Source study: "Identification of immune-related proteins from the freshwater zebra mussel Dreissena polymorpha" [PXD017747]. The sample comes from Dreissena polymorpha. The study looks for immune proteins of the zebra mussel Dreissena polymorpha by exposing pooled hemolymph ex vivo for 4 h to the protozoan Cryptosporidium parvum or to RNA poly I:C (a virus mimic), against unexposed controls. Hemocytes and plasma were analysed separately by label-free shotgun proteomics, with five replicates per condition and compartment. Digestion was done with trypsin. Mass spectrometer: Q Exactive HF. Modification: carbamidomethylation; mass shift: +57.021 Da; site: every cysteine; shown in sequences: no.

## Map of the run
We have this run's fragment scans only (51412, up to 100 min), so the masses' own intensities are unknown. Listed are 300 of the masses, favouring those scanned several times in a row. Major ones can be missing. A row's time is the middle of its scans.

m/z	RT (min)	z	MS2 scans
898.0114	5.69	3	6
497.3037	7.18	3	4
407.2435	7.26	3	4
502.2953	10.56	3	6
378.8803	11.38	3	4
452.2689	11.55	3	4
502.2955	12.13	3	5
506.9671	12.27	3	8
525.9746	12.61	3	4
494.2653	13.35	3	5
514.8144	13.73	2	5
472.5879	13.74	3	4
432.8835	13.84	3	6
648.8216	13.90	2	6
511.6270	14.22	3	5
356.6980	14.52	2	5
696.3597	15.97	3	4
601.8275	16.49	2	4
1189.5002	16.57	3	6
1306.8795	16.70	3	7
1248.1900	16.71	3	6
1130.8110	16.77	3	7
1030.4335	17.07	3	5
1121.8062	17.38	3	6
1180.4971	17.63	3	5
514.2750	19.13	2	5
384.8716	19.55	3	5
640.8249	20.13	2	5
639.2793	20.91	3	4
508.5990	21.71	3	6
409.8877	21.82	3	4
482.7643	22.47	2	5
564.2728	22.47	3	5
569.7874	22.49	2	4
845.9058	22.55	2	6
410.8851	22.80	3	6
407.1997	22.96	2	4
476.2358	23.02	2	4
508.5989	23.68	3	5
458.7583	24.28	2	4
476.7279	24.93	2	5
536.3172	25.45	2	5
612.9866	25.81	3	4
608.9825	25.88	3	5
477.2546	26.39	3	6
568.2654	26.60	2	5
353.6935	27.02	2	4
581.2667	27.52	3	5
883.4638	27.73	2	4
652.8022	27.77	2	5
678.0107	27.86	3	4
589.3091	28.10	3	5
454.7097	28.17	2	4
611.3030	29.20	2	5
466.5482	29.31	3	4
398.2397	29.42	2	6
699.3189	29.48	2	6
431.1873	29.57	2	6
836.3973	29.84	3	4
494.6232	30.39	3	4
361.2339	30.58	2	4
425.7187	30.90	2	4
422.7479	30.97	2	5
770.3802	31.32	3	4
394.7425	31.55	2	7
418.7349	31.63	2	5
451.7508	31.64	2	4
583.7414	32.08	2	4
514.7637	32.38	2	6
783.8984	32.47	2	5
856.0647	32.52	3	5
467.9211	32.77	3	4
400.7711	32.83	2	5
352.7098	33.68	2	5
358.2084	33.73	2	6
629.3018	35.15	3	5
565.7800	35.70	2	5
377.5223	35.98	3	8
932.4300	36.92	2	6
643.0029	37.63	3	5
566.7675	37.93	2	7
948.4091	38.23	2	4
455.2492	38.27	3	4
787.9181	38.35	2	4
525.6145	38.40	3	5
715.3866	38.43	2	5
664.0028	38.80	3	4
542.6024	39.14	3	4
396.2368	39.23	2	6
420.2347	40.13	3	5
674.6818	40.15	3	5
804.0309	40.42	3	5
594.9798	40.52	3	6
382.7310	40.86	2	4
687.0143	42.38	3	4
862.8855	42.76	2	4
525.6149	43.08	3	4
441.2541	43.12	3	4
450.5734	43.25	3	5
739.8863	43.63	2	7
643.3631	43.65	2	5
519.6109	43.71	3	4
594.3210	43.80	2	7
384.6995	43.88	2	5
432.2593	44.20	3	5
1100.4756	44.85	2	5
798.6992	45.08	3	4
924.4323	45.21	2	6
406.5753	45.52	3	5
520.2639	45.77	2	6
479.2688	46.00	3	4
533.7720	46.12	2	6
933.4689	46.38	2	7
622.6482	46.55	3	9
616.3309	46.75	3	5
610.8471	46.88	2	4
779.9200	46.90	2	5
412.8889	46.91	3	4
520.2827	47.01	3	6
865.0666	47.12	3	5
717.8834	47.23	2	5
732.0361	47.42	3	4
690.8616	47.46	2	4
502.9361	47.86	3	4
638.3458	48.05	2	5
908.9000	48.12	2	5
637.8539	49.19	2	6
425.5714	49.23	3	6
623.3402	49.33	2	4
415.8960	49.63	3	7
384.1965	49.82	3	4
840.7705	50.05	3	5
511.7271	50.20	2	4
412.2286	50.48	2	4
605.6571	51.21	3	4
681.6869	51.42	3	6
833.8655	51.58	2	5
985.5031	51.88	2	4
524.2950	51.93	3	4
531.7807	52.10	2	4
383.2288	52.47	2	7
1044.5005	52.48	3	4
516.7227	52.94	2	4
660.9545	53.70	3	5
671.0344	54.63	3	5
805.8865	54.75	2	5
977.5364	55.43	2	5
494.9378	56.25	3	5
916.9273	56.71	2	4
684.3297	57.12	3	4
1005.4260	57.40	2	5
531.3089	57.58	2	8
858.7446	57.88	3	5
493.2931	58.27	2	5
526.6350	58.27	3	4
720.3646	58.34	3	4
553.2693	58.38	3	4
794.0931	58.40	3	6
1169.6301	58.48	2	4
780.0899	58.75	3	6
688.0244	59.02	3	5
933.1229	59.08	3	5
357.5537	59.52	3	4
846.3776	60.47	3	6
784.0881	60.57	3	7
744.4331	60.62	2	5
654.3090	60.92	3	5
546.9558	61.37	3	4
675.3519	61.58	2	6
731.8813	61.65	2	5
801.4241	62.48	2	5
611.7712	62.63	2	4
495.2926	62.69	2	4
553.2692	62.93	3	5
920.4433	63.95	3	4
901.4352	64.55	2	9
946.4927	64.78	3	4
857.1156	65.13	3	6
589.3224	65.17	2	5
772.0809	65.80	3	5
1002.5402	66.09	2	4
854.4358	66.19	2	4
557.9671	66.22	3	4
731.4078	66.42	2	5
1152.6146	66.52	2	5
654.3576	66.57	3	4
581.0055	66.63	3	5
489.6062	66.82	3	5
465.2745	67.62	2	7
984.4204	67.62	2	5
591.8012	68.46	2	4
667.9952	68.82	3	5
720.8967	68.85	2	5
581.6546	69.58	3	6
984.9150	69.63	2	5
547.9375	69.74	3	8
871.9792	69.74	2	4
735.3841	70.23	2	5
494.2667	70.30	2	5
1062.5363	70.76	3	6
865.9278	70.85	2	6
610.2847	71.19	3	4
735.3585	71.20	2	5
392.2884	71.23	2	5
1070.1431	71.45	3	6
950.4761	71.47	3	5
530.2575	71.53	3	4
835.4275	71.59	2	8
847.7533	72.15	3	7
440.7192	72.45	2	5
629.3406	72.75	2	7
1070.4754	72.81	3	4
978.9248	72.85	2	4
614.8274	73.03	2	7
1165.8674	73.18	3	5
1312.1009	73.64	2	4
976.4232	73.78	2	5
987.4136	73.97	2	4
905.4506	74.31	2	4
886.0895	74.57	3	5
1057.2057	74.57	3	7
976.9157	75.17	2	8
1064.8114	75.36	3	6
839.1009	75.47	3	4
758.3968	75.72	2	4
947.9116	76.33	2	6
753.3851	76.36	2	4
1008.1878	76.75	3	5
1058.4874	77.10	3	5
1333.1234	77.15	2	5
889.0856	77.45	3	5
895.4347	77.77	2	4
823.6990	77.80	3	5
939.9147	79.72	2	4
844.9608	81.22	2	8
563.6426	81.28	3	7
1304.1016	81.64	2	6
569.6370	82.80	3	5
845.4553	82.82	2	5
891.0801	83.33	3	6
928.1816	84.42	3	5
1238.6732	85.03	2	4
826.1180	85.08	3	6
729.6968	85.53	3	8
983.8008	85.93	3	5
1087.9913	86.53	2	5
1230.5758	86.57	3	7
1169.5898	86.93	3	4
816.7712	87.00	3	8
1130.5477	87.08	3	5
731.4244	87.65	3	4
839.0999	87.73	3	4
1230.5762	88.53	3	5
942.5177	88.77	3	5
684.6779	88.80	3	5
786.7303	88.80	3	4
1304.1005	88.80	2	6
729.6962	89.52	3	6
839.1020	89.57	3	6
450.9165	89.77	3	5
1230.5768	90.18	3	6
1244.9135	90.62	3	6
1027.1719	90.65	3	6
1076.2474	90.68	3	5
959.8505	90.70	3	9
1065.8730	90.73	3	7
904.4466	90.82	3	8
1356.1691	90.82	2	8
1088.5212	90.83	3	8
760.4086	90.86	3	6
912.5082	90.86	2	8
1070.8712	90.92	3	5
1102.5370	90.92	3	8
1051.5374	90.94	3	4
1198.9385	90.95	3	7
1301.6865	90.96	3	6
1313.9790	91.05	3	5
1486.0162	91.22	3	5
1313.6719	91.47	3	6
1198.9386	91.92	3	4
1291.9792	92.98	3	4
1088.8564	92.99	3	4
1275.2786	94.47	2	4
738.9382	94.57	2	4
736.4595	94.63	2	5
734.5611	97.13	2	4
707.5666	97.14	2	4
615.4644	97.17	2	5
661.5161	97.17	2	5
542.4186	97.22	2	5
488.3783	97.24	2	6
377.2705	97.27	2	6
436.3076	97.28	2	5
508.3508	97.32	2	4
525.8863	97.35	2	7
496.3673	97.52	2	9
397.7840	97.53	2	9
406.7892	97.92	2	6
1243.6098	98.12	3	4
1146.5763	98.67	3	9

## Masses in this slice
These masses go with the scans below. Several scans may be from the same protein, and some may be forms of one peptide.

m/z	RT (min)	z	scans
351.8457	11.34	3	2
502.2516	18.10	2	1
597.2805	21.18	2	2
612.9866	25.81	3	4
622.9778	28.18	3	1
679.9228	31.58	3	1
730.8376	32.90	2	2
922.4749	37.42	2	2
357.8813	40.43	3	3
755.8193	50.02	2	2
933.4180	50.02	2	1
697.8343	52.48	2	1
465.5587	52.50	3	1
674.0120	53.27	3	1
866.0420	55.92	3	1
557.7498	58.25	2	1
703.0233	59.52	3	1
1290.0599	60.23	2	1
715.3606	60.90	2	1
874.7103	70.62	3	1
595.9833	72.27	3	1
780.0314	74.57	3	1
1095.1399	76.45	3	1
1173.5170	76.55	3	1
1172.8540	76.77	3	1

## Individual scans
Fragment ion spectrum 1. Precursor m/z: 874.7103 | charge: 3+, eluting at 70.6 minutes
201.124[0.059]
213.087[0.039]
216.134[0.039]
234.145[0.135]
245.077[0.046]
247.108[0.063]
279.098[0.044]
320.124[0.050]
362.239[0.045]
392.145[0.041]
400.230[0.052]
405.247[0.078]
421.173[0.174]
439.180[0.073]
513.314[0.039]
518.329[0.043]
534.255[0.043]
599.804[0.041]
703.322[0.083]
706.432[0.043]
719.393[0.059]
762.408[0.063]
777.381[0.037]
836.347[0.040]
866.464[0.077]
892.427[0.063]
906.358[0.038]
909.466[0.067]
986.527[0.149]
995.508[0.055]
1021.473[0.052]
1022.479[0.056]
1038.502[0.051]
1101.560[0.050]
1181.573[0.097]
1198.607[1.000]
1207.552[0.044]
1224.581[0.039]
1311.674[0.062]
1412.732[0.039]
Suggested sequence: YDESNNLSLDSCGEEFDELK[+43.0058]SK
Probability: 40%
Runners-up: none in contention
Peaks accounted for:
y2: 234.15
y3: 405.25
y7: 909.47
y6: 762.41
y7-NH3: 892.43
y8-NH3 13C: 1022.48
y8-NH3: 1021.47
y8: 1038.50
b2: 279.10
y10-NH3: 1207.55
y4: 518.33
int. EFD: 392.15
b7: 836.35
y10: 1224.58
y2-H2O: 216.13
b8-NH3: 906.36

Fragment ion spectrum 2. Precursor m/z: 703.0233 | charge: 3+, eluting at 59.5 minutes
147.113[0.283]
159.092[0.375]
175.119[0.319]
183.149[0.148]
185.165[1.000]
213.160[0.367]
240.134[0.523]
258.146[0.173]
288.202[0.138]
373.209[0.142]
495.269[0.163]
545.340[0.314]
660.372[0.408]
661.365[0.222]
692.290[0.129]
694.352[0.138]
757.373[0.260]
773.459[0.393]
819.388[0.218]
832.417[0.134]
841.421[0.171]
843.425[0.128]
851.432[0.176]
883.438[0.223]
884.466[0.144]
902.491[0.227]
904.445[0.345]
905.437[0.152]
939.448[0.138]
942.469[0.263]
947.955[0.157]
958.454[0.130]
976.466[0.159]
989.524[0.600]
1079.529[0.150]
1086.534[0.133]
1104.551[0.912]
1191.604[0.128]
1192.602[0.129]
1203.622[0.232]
Suggested sequence: VIEKGDDFVDSEIDRLEK
Probability: 99%
Runners-up: none in contention
Peaks accounted for:
a2: 185.17
y9: 1104.55
y8: 989.52
y5: 660.37
y6: 773.46
b2: 213.16
b8: 904.45
y4: 545.34
y1: 147.11
b7: 757.37
y10: 1203.62
y7: 902.49
y15 2+: 883.44
y14 2+: 819.39
y2-H2O: 258.15
y8 2+: 495.27
y16 2+: 947.96
y16-NH3 2+: 939.45
y9-H2O: 1086.53

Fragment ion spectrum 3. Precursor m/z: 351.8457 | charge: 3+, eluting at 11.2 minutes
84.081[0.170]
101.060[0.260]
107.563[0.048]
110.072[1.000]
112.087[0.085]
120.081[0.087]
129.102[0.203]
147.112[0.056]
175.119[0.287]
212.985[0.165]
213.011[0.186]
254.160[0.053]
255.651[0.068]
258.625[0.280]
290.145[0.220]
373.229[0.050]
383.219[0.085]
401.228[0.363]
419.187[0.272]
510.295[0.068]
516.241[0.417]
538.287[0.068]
Suggested sequence: RPFHPEDR
Probability: 99%
Runners-up: none in contention
Peaks accounted for:
immonium H: 110.07
y4: 516.24
b3: 401.23
y1: 175.12
y4 2+: 258.63
y3: 419.19
y2: 290.15
immonium F: 120.08
b3-H2O: 383.22
immonium R-NH3: 112.09
a4: 510.30
b4: 538.29
b2: 254.16

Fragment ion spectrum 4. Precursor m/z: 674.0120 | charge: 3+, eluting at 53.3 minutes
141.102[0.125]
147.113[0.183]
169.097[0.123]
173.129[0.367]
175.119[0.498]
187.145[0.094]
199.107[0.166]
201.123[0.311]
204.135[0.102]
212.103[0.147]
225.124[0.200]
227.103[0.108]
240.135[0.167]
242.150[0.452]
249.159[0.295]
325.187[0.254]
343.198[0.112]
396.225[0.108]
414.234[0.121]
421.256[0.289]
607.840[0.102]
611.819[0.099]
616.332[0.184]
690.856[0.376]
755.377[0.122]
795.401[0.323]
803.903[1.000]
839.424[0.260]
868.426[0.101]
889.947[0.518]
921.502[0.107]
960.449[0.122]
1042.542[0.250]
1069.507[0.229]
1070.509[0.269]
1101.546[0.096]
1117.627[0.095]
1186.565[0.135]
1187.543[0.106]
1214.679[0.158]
Suggested sequence: LQTAPEGTYPNGVRDVFR
Probability: 99%
Runners-up: none in contention
Peaks accounted for:
y14 2+: 803.90
y16 2+: 889.95
y1: 175.12
b2: 242.15
y12 2+: 690.86
y3: 421.26
y15 2+: 839.42
b3-H2O: 325.19
y9-NH3: 1042.54
b2-NH3: 225.12
int. PE-CO: 199.11
int. PN: 212.10
int. AP-CO: 141.10
int. AP: 169.10
y13 2+: 755.38
b4: 414.23
b3: 343.20
int. PE: 227.10
y10 2+: 611.82

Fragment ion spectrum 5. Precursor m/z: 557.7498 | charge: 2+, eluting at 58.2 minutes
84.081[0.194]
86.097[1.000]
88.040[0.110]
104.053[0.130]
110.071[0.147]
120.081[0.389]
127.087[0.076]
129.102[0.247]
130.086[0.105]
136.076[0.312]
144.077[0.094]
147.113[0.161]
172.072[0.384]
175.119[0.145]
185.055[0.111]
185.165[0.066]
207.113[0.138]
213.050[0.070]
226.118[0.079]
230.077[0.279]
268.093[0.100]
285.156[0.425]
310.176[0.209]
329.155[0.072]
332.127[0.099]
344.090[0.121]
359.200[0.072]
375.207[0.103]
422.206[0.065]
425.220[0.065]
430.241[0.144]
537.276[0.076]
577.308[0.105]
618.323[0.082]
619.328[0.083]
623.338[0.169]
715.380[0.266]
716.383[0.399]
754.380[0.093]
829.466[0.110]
Suggested sequence: DNMMAEIYK
Probability: 99%
Runners-up: none in contention
Peaks accounted for:
immonium L/I: 86.10
immonium Y: 136.08
b2: 230.08
y1-H2O: 129.10
y2: 310.18
immonium K-NH3: 84.08
y5: 623.34
y1: 147.11
immonium M: 104.05
b3-NH3: 344.09
a1: 88.04
y1-NH3: 130.09
int. MAE: 332.13
y6: 754.38
b2-NH3: 213.05
Probable second peptide in the scan: NGILPPVMSGK, charge 2, m/z 556.81; its peaks: b2 172.07, b3 285.16, y4 422.21, y6 618.32, y7 715.38

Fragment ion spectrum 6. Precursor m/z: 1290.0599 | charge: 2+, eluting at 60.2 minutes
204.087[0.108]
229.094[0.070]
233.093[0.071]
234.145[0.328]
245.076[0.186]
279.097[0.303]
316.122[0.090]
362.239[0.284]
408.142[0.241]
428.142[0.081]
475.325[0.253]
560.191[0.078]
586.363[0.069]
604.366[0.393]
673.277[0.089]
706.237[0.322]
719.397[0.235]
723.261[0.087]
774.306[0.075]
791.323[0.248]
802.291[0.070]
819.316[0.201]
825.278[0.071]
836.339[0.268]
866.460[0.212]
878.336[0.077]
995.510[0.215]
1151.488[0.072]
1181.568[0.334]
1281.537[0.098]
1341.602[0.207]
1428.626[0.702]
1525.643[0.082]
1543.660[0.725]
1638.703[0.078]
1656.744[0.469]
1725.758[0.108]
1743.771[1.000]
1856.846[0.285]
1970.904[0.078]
Suggested sequence: YDESNNLSLDSCGEEFDELKSK
Probability: 99%
Runners-up: none in contention
Peaks accounted for:
y15: 1743.77
y13: 1543.66
y12: 1428.63
y14: 1656.74
y5: 604.37
y10: 1181.57
y2: 234.15
b6-NH3: 706.24
b2: 279.10
y16: 1856.85
y3: 362.24
b7: 836.34
y4: 475.33
b3: 408.14
y6: 719.40
y8: 995.51
y7: 866.46
y11: 1341.60
b7-NH3: 819.32
int. DE: 245.08
y15-H2O: 1725.76
parent-NH3 2+: 1281.54
b6: 723.26
y13-H2O: 1525.64
y17: 1970.90
b10: 1151.49
int. NN: 229.09
y5-H2O: 586.36

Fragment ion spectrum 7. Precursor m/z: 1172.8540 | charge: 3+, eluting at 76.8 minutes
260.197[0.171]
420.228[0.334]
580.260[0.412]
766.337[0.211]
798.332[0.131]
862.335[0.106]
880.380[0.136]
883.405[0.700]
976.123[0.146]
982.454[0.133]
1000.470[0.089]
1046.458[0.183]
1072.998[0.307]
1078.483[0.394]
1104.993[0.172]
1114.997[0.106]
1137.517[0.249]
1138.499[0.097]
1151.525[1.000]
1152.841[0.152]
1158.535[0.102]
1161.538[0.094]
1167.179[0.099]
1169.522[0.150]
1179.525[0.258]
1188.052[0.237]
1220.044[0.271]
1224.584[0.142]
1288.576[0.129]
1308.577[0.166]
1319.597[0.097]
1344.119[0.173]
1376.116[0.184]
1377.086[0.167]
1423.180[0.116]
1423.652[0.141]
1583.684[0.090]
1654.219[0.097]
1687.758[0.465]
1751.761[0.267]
Suggested sequence: [+42.0106]-ANM[+15.9949]TDRDAIIEAYNDVRSDETPTNWCCLK
Probability: 90%
Runners-up: none in contention
Peaks accounted for:
parent-CH4SO 3+: 1151.53
y14 2+: 883.41
b15-CH4SO: 1687.76
y4: 580.26
y8: 1078.48
y3: 420.23
b21 2+: 1220.04
b15: 1751.76
y9: 1179.53
y5: 766.34
b24 2+: 1376.12
b9: 1046.46
b19 2+: 1104.99
y2: 260.20
y10: 1308.58
b20 2+: 1169.52
b11-CH4SO: 1224.58
y6: 880.38
b9-CH4SO: 982.45
b11: 1288.58
b7: 862.34
y18 2+: 1115.00
parent-NH3 3+: 1167.18
y22-NH3 2+: 1319.60

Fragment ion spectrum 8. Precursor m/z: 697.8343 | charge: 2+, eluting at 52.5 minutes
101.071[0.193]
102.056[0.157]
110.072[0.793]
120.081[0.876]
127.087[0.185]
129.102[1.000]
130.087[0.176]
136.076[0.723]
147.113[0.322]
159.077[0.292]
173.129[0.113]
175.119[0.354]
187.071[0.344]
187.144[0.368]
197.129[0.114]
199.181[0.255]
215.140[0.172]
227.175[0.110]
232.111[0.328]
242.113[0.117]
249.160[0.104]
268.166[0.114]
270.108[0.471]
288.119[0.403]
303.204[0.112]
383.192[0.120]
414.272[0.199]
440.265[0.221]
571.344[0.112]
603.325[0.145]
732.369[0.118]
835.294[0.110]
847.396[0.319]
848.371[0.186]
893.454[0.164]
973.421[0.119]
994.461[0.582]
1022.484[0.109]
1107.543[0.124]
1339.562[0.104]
Suggested sequence: DATLFDEYHGVK
Probability: 99%
Runners-up: none in contention
Peaks accounted for:
y1-H2O: 129.10
immonium F: 120.08
immonium H: 110.07
immonium Y: 136.08
y8: 994.46
b3-H2O: 270.11
b3: 288.12
int. TL-CO: 187.14
b2: 187.07
y1: 147.11
y7: 847.40
a2: 159.08
y4: 440.27
y1-NH3: 130.09
int. TL: 215.14
immonium E: 102.06
y5: 603.33
y9: 1107.54
b4-H2O: 383.19
y6: 732.37
int. TL-H2O: 197.13
y3: 303.20

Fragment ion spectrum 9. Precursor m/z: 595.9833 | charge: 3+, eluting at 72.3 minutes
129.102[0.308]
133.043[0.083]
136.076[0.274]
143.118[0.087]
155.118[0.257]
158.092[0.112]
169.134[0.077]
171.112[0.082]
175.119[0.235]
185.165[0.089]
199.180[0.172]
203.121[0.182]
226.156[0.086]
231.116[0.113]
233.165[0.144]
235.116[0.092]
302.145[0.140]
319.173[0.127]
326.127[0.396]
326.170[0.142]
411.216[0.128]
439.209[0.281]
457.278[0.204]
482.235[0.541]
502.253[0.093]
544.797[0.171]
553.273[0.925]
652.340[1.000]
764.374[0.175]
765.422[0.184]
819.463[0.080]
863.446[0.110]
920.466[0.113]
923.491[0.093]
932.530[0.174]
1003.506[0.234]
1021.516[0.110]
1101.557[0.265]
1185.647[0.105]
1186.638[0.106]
Suggested sequence: MGHLPLDVGTIVAYSGR
Probability: 99%
Runners-up: none in contention
Peaks accounted for:
y6: 652.34
y5: 553.27
y4: 482.24
b3: 326.13
b4: 439.21
immonium Y: 136.08
y1: 175.12
b10-H2O: 1003.51
y7: 765.42
b7: 764.37
int. PLD: 326.17
y3-NH3: 302.15
a4: 411.22
y3: 319.17
b9: 920.47
y1-NH3: 158.09
b8: 863.45
b10: 1021.52
b10-H2O 2+: 502.25
y9: 923.49
int. VA-CO: 143.12
int. VA: 171.11

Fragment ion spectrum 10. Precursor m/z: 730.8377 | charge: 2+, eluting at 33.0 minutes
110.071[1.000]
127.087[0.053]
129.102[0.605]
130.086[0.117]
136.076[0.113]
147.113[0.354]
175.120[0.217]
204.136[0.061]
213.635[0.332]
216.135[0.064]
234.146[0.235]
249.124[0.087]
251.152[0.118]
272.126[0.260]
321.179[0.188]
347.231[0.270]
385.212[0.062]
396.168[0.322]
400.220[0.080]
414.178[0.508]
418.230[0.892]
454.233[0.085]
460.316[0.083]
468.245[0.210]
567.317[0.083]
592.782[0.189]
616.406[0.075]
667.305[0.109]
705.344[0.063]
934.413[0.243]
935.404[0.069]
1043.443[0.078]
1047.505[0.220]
Suggested sequence: EFHLNDTGEPSSK
Probability: 99%
Runners-up: none in contention
Peaks accounted for:
immonium H: 110.07
y4: 418.23
y1-H2O: 129.10
b3: 414.18
y1: 147.11
b3-H2O: 396.17
int. PSS: 272.13
y9: 934.41
y2: 234.15
y10: 1047.51
y11 2+: 592.78
y3: 321.18
int. HL: 251.15
y1-NH3: 130.09
a2: 249.12
y4-H2O: 400.22
b9: 1043.44
y2-H2O: 216.14
y7: 705.34

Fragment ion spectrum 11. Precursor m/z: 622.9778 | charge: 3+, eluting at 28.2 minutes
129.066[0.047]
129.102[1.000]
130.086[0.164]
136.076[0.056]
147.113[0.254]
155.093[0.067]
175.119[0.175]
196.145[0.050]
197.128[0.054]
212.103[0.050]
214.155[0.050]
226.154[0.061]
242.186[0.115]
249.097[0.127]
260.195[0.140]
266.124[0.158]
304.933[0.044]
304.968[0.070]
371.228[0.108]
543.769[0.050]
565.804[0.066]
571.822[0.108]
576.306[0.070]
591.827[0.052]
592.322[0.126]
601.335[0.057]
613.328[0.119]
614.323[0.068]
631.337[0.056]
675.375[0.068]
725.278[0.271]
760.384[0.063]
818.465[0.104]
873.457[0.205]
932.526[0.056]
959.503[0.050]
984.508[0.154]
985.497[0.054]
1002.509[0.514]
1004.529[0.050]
Suggested sequence: HQGASEDPNLDKDTVIK
Probability: 90%
Runners-up: none in contention
Peaks accounted for:
y1-H2O: 129.10
b7: 725.28
y1: 147.11
y1-NH3: 130.09
b2: 266.12
y2: 260.20
b2-NH3: 249.10
y2-H2O: 242.19
y10 2+: 571.82
y7: 818.47

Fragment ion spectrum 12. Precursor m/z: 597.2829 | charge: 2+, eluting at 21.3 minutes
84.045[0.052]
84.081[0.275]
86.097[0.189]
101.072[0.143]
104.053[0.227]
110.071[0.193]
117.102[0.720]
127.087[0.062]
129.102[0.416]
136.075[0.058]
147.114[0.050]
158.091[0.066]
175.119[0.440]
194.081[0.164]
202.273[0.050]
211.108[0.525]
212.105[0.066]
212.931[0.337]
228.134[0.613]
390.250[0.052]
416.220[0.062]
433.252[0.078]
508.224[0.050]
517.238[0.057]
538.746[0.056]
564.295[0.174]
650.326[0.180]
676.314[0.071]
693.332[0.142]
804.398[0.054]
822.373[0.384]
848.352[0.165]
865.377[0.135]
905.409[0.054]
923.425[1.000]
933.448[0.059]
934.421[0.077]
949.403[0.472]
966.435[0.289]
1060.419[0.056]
Suggested sequence: VQTGDEMSK[+43.0058]R
Probability: 85%
Runners-up: none in contention
Peaks accounted for:
b2: 228.13
b2-NH3: 211.11
y8-NH3: 949.40
y1: 175.12
y8: 966.44
immonium M: 104.05
y4: 564.30
b8: 848.35
immonium Q: 101.07
y5: 693.33
y7: 865.38
y3: 433.25
y5-NH3: 676.31
y1-NH3: 158.09
y3-NH3: 416.22
y9-H2O 2+: 538.75
immonium E-H2O: 84.05

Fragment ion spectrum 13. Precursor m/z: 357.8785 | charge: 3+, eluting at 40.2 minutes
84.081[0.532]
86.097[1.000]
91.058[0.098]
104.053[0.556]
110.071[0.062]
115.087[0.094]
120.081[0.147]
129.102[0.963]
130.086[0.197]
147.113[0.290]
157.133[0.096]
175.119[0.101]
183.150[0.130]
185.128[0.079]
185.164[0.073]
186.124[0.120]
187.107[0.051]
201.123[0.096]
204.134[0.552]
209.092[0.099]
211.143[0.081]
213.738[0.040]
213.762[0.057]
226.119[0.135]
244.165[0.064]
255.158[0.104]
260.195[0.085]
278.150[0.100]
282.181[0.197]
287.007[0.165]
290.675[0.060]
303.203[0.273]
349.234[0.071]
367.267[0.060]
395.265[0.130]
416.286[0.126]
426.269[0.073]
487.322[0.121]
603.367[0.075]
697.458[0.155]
Suggested sequence: MDKPLALVGK
Probability: 99%
Runners-up: none in contention
Peaks accounted for:
immonium L/I: 86.10
y1-H2O: 129.10
immonium M: 104.05
y2: 204.13
immonium K-NH3: 84.08
y1: 147.11
y3: 303.20
y1-NH3: 130.09
int. PLA: 282.18
y7: 697.46
int. PL-CO: 183.15
int. PLAL: 395.27
y4: 416.29
y5: 487.32
y2-H2O: 186.12
int. LA-CO: 157.13
int. PL: 211.14
int. LA: 185.13
y7 2+: 349.23
y5 2+: 244.17
y2-NH3: 187.11

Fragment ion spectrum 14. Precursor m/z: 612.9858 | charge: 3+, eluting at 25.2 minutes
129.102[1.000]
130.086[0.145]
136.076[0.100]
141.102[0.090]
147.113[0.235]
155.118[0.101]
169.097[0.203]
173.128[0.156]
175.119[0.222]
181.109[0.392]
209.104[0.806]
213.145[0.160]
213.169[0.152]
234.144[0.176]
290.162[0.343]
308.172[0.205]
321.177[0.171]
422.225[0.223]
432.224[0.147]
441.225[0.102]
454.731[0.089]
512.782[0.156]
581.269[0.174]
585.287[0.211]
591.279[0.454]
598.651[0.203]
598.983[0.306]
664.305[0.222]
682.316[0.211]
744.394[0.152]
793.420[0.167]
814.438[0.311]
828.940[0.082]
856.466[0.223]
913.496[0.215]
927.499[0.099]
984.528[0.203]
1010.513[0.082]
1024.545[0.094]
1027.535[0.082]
Suggested sequence: no confident match

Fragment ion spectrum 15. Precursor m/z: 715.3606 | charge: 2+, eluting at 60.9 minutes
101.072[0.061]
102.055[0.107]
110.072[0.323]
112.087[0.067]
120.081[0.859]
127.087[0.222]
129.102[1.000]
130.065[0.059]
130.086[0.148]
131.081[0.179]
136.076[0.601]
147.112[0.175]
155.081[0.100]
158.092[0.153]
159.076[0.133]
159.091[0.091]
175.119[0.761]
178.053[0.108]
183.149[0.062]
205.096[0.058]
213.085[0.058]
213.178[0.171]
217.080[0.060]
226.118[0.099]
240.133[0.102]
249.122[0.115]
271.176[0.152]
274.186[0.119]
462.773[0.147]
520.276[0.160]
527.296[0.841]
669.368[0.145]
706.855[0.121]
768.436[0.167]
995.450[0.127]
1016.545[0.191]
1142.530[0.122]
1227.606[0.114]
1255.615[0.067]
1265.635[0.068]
Suggested sequence: FGGDERVYAFLR
Probability: 90%
Runners-up: none in contention
Peaks accounted for:
immonium F: 120.08
y8 2+: 527.30
y1: 175.12
immonium Y: 136.08
y6: 768.44
y1-NH3: 158.09
y2-NH3: 271.18
y7 2+: 462.77
y5: 669.37
b9: 995.45
b10: 1142.53
parent-NH3 2+: 706.86
a11: 1227.61
immonium E: 102.06
y11-NH3: 1265.64
b11: 1255.62
immonium R-NH3: 112.09
b2: 205.10

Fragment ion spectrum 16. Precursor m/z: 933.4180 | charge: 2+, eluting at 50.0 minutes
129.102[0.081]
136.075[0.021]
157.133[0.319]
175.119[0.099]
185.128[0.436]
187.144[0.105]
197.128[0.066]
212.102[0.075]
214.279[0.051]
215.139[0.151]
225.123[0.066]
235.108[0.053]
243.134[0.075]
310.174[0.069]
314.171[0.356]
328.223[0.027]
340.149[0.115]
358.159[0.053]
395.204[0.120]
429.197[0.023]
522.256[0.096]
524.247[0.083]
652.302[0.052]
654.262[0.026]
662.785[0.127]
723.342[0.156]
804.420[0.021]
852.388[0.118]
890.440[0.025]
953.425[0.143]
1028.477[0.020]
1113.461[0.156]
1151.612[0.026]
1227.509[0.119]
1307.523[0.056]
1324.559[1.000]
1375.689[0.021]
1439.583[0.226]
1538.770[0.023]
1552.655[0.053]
Suggested sequence: ALEIDPNCTEAQEGYR
Probability: 99%
Runners-up: none in contention
Peaks accounted for:
y11: 1324.56
b2: 185.13
b3: 314.17
a2: 157.13
y12: 1439.58
y6: 723.34
y9: 1113.46
int. LE-CO: 215.14
y8: 953.43
y11 2+: 662.79
y3: 395.20
y10: 1227.51
y7: 852.39
int. EID-H2O: 340.15
y1: 175.12
y4: 524.25
int. LE: 243.13
int. PN: 212.10
int. LE-H2O: 225.12
y11-NH3: 1307.52
int. EID: 358.16
y13: 1552.66
y5: 652.30
y11-NH3 2+: 654.26
immonium Y: 136.08

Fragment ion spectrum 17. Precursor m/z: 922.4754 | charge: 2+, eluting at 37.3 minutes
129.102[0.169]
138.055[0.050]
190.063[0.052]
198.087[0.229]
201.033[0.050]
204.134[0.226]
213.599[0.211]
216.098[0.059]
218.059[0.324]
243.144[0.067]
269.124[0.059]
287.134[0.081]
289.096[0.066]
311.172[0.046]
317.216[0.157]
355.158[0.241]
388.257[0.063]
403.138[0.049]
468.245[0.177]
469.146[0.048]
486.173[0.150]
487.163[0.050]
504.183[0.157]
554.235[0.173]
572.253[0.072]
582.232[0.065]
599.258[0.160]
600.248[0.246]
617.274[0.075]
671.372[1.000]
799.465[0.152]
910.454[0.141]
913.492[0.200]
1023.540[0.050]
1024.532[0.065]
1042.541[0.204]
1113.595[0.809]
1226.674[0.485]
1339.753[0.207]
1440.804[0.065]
Suggested sequence: none found

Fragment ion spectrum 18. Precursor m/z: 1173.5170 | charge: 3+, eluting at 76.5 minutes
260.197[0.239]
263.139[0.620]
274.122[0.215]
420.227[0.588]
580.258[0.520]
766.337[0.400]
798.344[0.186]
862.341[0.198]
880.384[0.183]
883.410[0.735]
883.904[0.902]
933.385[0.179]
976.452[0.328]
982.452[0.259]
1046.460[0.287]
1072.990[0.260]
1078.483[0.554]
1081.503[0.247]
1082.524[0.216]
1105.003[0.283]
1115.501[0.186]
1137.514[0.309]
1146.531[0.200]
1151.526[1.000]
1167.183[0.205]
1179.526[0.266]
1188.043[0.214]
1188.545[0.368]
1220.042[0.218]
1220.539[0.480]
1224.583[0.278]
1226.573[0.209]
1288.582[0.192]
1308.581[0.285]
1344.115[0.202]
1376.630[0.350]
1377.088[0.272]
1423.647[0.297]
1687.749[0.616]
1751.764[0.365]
Suggested sequence: ANM[+15.9949]TDRDAIIE[+43.9898]AYNDVRSDETPTNWCCLK
Probability: 30%
Runners-up: none in contention
Peaks accounted for:
y14 2+ 13C: 883.90
y14 2+: 883.41
y3: 420.23
y8: 1078.48
y4: 580.26
y5: 766.34
y10: 1308.58
b24 2+: 1377.09
y9: 1179.53
y2: 260.20
y6: 880.38

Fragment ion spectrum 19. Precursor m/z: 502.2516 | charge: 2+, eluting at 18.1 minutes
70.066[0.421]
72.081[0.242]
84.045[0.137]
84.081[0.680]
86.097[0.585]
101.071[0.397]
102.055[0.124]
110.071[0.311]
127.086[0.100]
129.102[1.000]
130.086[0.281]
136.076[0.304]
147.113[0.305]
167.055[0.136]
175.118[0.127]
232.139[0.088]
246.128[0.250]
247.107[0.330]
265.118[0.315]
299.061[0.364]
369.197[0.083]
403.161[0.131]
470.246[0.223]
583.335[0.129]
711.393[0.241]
Suggested sequence: EYQLTHGR
Probability: 98%
Runners-up: none in contention
Peaks accounted for:
immonium L/I: 86.10
immonium Q: 101.07
a2: 265.12
immonium H: 110.07
immonium Y: 136.08
y6: 711.39
y4: 470.25
immonium E-H2O: 84.05
b3-H2O: 403.16
y5: 583.34
y1: 175.12
a1: 102.06
y2: 232.14
y3: 369.20

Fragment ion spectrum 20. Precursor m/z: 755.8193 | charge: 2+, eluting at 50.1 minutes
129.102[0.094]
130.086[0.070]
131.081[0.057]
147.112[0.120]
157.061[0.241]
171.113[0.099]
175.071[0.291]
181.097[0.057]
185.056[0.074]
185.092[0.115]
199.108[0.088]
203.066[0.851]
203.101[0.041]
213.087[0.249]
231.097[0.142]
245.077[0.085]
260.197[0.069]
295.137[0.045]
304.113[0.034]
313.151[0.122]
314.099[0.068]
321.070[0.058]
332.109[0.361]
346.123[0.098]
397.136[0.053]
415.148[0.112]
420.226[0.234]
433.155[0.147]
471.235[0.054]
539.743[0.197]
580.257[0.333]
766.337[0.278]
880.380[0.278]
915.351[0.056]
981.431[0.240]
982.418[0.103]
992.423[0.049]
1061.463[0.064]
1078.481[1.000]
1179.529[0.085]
Against scan 7, this peptide measures about 2005.92 Da lighter. Shared peaks include scan 7's y2, y3, y4, y5, y6, y8 and y9.
Suggested sequence: SDETPTNWCCLK
Probability: 99%
Runners-up: none in contention
Peaks accounted for:
y8: 1078.48
b2: 203.07
b3: 332.11
y4: 580.26
a2: 175.07
y6: 880.38
y5: 766.34
int. ET-H2O: 213.09
y7: 981.43
y3: 420.23
y8 2+: 539.74
b4: 433.16
int. ET: 231.10
int. PTN: 313.15
y1: 147.11
b4-H2O: 415.15
int. TP-CO: 171.11
int. DET: 346.12
y1-H2O: 129.10
int. TP: 199.11
int. DE: 245.08
y9: 1179.53
b2-H2O: 185.06
y1-NH3: 130.09
y2: 260.20
b3-H2O: 314.10
y8-NH3: 1061.46
int. CC: 321.07
int. TP-H2O: 181.10
int. PTN-H2O: 295.14
int. ET-CO: 203.10
a3: 304.11

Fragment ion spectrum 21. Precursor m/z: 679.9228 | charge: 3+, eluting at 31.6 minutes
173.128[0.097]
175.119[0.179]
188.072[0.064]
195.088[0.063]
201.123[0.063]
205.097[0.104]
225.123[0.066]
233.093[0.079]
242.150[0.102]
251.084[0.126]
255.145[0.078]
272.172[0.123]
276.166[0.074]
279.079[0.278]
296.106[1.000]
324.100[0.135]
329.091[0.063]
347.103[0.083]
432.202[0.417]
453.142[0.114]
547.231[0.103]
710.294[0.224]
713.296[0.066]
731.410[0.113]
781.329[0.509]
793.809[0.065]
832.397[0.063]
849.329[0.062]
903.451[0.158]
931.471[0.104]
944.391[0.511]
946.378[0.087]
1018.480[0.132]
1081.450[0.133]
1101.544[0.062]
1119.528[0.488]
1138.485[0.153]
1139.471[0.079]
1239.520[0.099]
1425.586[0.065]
Suggested sequence: CYECGETGHYAYDCPR
Probability: 99%
Runners-up: none in contention
Peaks accounted for:
a2: 296.11
y7: 944.39
y6: 781.33
y3: 432.20
y5: 710.29
y1: 175.12
b2: 324.10
y8: 1081.45
y2: 272.17
b3: 453.14
y4: 547.23
y10: 1239.52
int. ECG: 347.10
y2-NH3: 255.15
y12 2+: 713.30
y12: 1425.59
int. GH: 195.09
int. ECG-H2O: 329.09

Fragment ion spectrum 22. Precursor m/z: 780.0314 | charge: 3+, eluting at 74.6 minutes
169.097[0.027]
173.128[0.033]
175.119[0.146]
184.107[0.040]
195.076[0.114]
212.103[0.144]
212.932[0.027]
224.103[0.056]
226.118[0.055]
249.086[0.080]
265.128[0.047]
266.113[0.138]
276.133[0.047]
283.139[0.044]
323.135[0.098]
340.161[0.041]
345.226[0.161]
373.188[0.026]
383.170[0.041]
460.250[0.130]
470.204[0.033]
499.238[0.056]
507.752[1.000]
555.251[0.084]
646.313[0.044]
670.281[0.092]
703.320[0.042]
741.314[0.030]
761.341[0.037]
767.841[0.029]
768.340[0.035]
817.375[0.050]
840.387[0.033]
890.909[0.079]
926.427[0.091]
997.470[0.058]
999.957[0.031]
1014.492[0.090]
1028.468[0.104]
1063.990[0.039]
Suggested sequence: NPAGFAFVEFEDPRDADDAVR
Probability: 99%
Runners-up: none in contention
Peaks accounted for:
y9 2+: 507.75
y3: 345.23
y1: 175.12
b2: 212.10
b3-NH3: 266.11
y4: 460.25
b2-NH3: 195.08
y18 2+: 1028.47
b4-NH3: 323.14
int. PRDADD: 670.28
y16 2+: 926.43
y9: 1014.49
int. PRDAD: 555.25
y15 2+: 890.91
y9-NH3: 997.47
y9-NH3 2+: 499.24
int. PAG: 226.12
y14 2+: 817.38
b3-H2O: 265.13
int. AGF: 276.13
y6: 646.31
b3: 283.14
y12 2+: 703.32
b4: 340.16
a2: 184.11
y19 2+: 1063.99
y7: 761.34
y13 2+ 13C: 768.34
b5-NH3: 470.20
y17 2+: 999.96
y13 2+: 767.84
int. PA: 169.10
int. PAGF: 373.19

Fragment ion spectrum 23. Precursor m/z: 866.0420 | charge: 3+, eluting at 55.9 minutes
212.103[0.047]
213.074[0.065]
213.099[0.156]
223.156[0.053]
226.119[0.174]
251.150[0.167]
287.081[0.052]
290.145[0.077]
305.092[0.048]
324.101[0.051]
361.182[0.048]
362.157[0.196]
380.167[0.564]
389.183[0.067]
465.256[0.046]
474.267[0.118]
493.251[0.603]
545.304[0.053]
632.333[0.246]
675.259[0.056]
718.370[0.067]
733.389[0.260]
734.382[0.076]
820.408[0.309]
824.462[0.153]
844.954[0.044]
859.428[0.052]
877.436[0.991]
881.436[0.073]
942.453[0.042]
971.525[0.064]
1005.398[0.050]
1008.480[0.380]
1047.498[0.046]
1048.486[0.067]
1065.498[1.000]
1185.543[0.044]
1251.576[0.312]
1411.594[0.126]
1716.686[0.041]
Suggested sequence: NQHIPQYCGSCWGMGSTSALADR
Probability: 99%
Runners-up: none in contention
Peaks accounted for:
y11: 1065.50
y9: 877.44
b4: 493.25
b3: 380.17
y10: 1008.48
y12: 1251.58
y8: 820.41
y7: 733.39
y6: 632.33
b3-H2O: 362.16
int. PQ: 226.12
int. HI: 251.15
y13: 1411.59
y4: 474.27
y2: 290.15
b6: 718.37
int. PQY: 389.18
int. HI-CO: 223.16
y5: 545.30
y9-H2O: 859.43
int. CGS-H2O: 287.08
int. YC: 324.10
int. CGS: 305.09
y3: 361.18
a4: 465.26
y11-H2O: 1047.50

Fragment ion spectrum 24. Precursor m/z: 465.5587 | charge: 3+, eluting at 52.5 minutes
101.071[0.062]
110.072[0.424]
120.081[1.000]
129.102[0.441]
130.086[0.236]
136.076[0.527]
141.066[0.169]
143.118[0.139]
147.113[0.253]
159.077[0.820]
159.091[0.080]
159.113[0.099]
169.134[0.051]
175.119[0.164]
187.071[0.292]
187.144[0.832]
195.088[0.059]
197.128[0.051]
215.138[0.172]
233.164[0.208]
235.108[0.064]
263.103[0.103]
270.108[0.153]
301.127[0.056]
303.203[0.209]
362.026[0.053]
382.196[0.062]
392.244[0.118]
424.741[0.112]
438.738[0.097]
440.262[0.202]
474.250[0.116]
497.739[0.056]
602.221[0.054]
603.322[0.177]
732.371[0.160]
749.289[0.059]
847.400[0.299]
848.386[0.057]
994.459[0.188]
Same neutral mass as scan 8, in a different charge state and at about the same time. Shared peaks include scan 8's b2, y1, y3, y4, y5, y6, y7 and y8.
Suggested sequence: DATLFDEYHGVK
Probability: 99%
Runners-up: none in contention
Peaks accounted for:
immonium F: 120.08
int. TL-CO: 187.14
a2: 159.08
immonium Y: 136.08
y1-H2O: 129.10
immonium H: 110.07
y7: 847.40
b2: 187.07
y1: 147.11
y1-NH3: 130.09
y3: 303.20
y4: 440.26
y8: 994.46
y5: 603.32
int. TL: 215.14
y6: 732.37
b3-H2O: 270.11
int. FD: 263.10
int. FD-CO: 235.11
int. HG: 195.09
y8 2+: 497.74
int. YH: 301.13
int. TL-H2O: 197.13

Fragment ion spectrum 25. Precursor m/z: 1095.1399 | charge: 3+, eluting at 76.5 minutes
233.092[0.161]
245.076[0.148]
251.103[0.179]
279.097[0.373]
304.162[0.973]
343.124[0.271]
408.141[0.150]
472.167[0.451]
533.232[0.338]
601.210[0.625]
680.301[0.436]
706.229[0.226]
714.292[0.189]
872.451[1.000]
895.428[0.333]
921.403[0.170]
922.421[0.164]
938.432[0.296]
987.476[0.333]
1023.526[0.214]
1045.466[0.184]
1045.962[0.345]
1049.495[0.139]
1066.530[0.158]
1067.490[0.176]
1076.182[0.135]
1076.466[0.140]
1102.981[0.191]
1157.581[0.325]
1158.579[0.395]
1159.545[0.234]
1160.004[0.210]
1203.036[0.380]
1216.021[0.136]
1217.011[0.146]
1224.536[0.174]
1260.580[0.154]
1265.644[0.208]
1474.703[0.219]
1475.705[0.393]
Suggested sequence: not identified

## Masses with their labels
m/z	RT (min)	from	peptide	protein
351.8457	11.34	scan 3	RPFHPEDR	Uncharacterized protein (A0A9D4N7S5)
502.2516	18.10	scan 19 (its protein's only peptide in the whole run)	EYQLTHGR	RanBD1 domain-containing protein (A0A9D3Y9J2) (rests on one peptide)
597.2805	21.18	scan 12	VQTGDEMSK[+43.0058]R	Coactosin-like protein (A0A9D4DYX7)
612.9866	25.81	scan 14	unknown	-
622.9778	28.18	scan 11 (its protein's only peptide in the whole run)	HQGASEDPNLDKDTVIK	2-oxoisovalerate dehydrogenase subunit alpha (A0A9D4R254) (rests on one peptide)
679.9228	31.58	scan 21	CYECGETGHYAYDCPR	Uncharacterized protein (A0A9D4N7S5)
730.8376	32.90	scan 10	EFHLNDTGEPSSK	SET protein (A0A9D4FEH6)
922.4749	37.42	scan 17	unknown	-
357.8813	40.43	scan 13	MDKPLALVGK	Cytosol aminopeptidase (A0A9D4IYI9)
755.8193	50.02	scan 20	SDETPTNWCCLK	Coactosin-like protein (A0A9D4DYX7)
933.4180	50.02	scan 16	ALEIDPNCTEAQEGYR	Stress-induced-phosphoprotein 1 (A0A9D4KSW9)
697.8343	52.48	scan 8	DATLFDEYHGVK	Prolyl endopeptidase (A0A9D4S9Z4)
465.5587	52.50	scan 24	DATLFDEYHGVK	Prolyl endopeptidase (A0A9D4S9Z4)
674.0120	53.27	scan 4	LQTAPEGTYPNGVRDVFR	Mitochondrial carnitine/acylcarnitine carrier protein (A0A9D4JS36)
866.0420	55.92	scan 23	NQHIPQYCGSCWGMGSTSALADR	cathepsin X (A0A9D4LAR8)
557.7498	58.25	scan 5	DNMMAEIYK	cathepsin X (A0A9D4LAR8)
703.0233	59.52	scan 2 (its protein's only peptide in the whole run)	VIEKGDDFVDSEIDRLEK	Endoplasmic reticulum resident protein 29 C-terminal domain-containing protein (A0A9D4N8X0) (rests on one peptide)
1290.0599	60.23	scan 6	YDESNNLSLDSCGEEFDELKSK	Coactosin-like protein (A0A9D4DYX7)
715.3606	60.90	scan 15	FGGDERVYAFLR	Coactosin-like protein (A0A9D4DYX7)
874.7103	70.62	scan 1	YDESNNLSLDSCGEEFDELK[+43.0058]SK (only a guess)	Coactosin-like protein (A0A9D4DYX7), if the peptide is right
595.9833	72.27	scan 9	MGHLPLDVGTIVAYSGR	Prolyl endopeptidase (A0A9D4S9Z4)
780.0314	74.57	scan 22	NPAGFAFVEFEDPRDADDAVR	Uncharacterized protein (A0A9D4N7S5)
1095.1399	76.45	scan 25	unknown	-
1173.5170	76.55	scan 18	ANM[+15.9949]TDRDAIIE[+43.9898]AYNDVRSDETPTNWCCLK (only a guess)	Coactosin-like protein (A0A9D4DYX7), if the peptide is right
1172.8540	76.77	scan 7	[+42.0106]-ANM[+15.9949]TDRDAIIEAYNDVRSDETPTNWCCLK	Coactosin-like protein (A0A9D4DYX7)

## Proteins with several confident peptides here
- Scans 3, 21 and 22: 3 peptides of Uncharacterized protein (DPMN_012858, A0A9D4N7S5). These scans cover residues 43-63 and 104-127 of its 199 residues.
- Scans 5 and 23: 2 peptides of cathepsin X (DPMN_097718, A0A9D4LAR8). These scans cover residues 88-110 and 206-214 of its 317 residues.
- Scans 6, 7, 12, 15 and 20: 5 peptides of Coactosin-like protein (DPMN_170267, A0A9D4DYX7). These scans cover residues 2-74 of its 143 residues. Scans 1 and 18 may belong here too.
- Scans 8, 9 and 24: 2 peptides of Prolyl endopeptidase (DPMN_021458, A0A9D4S9Z4). These scans cover residues 7-18 and 367-383 of its 704 residues.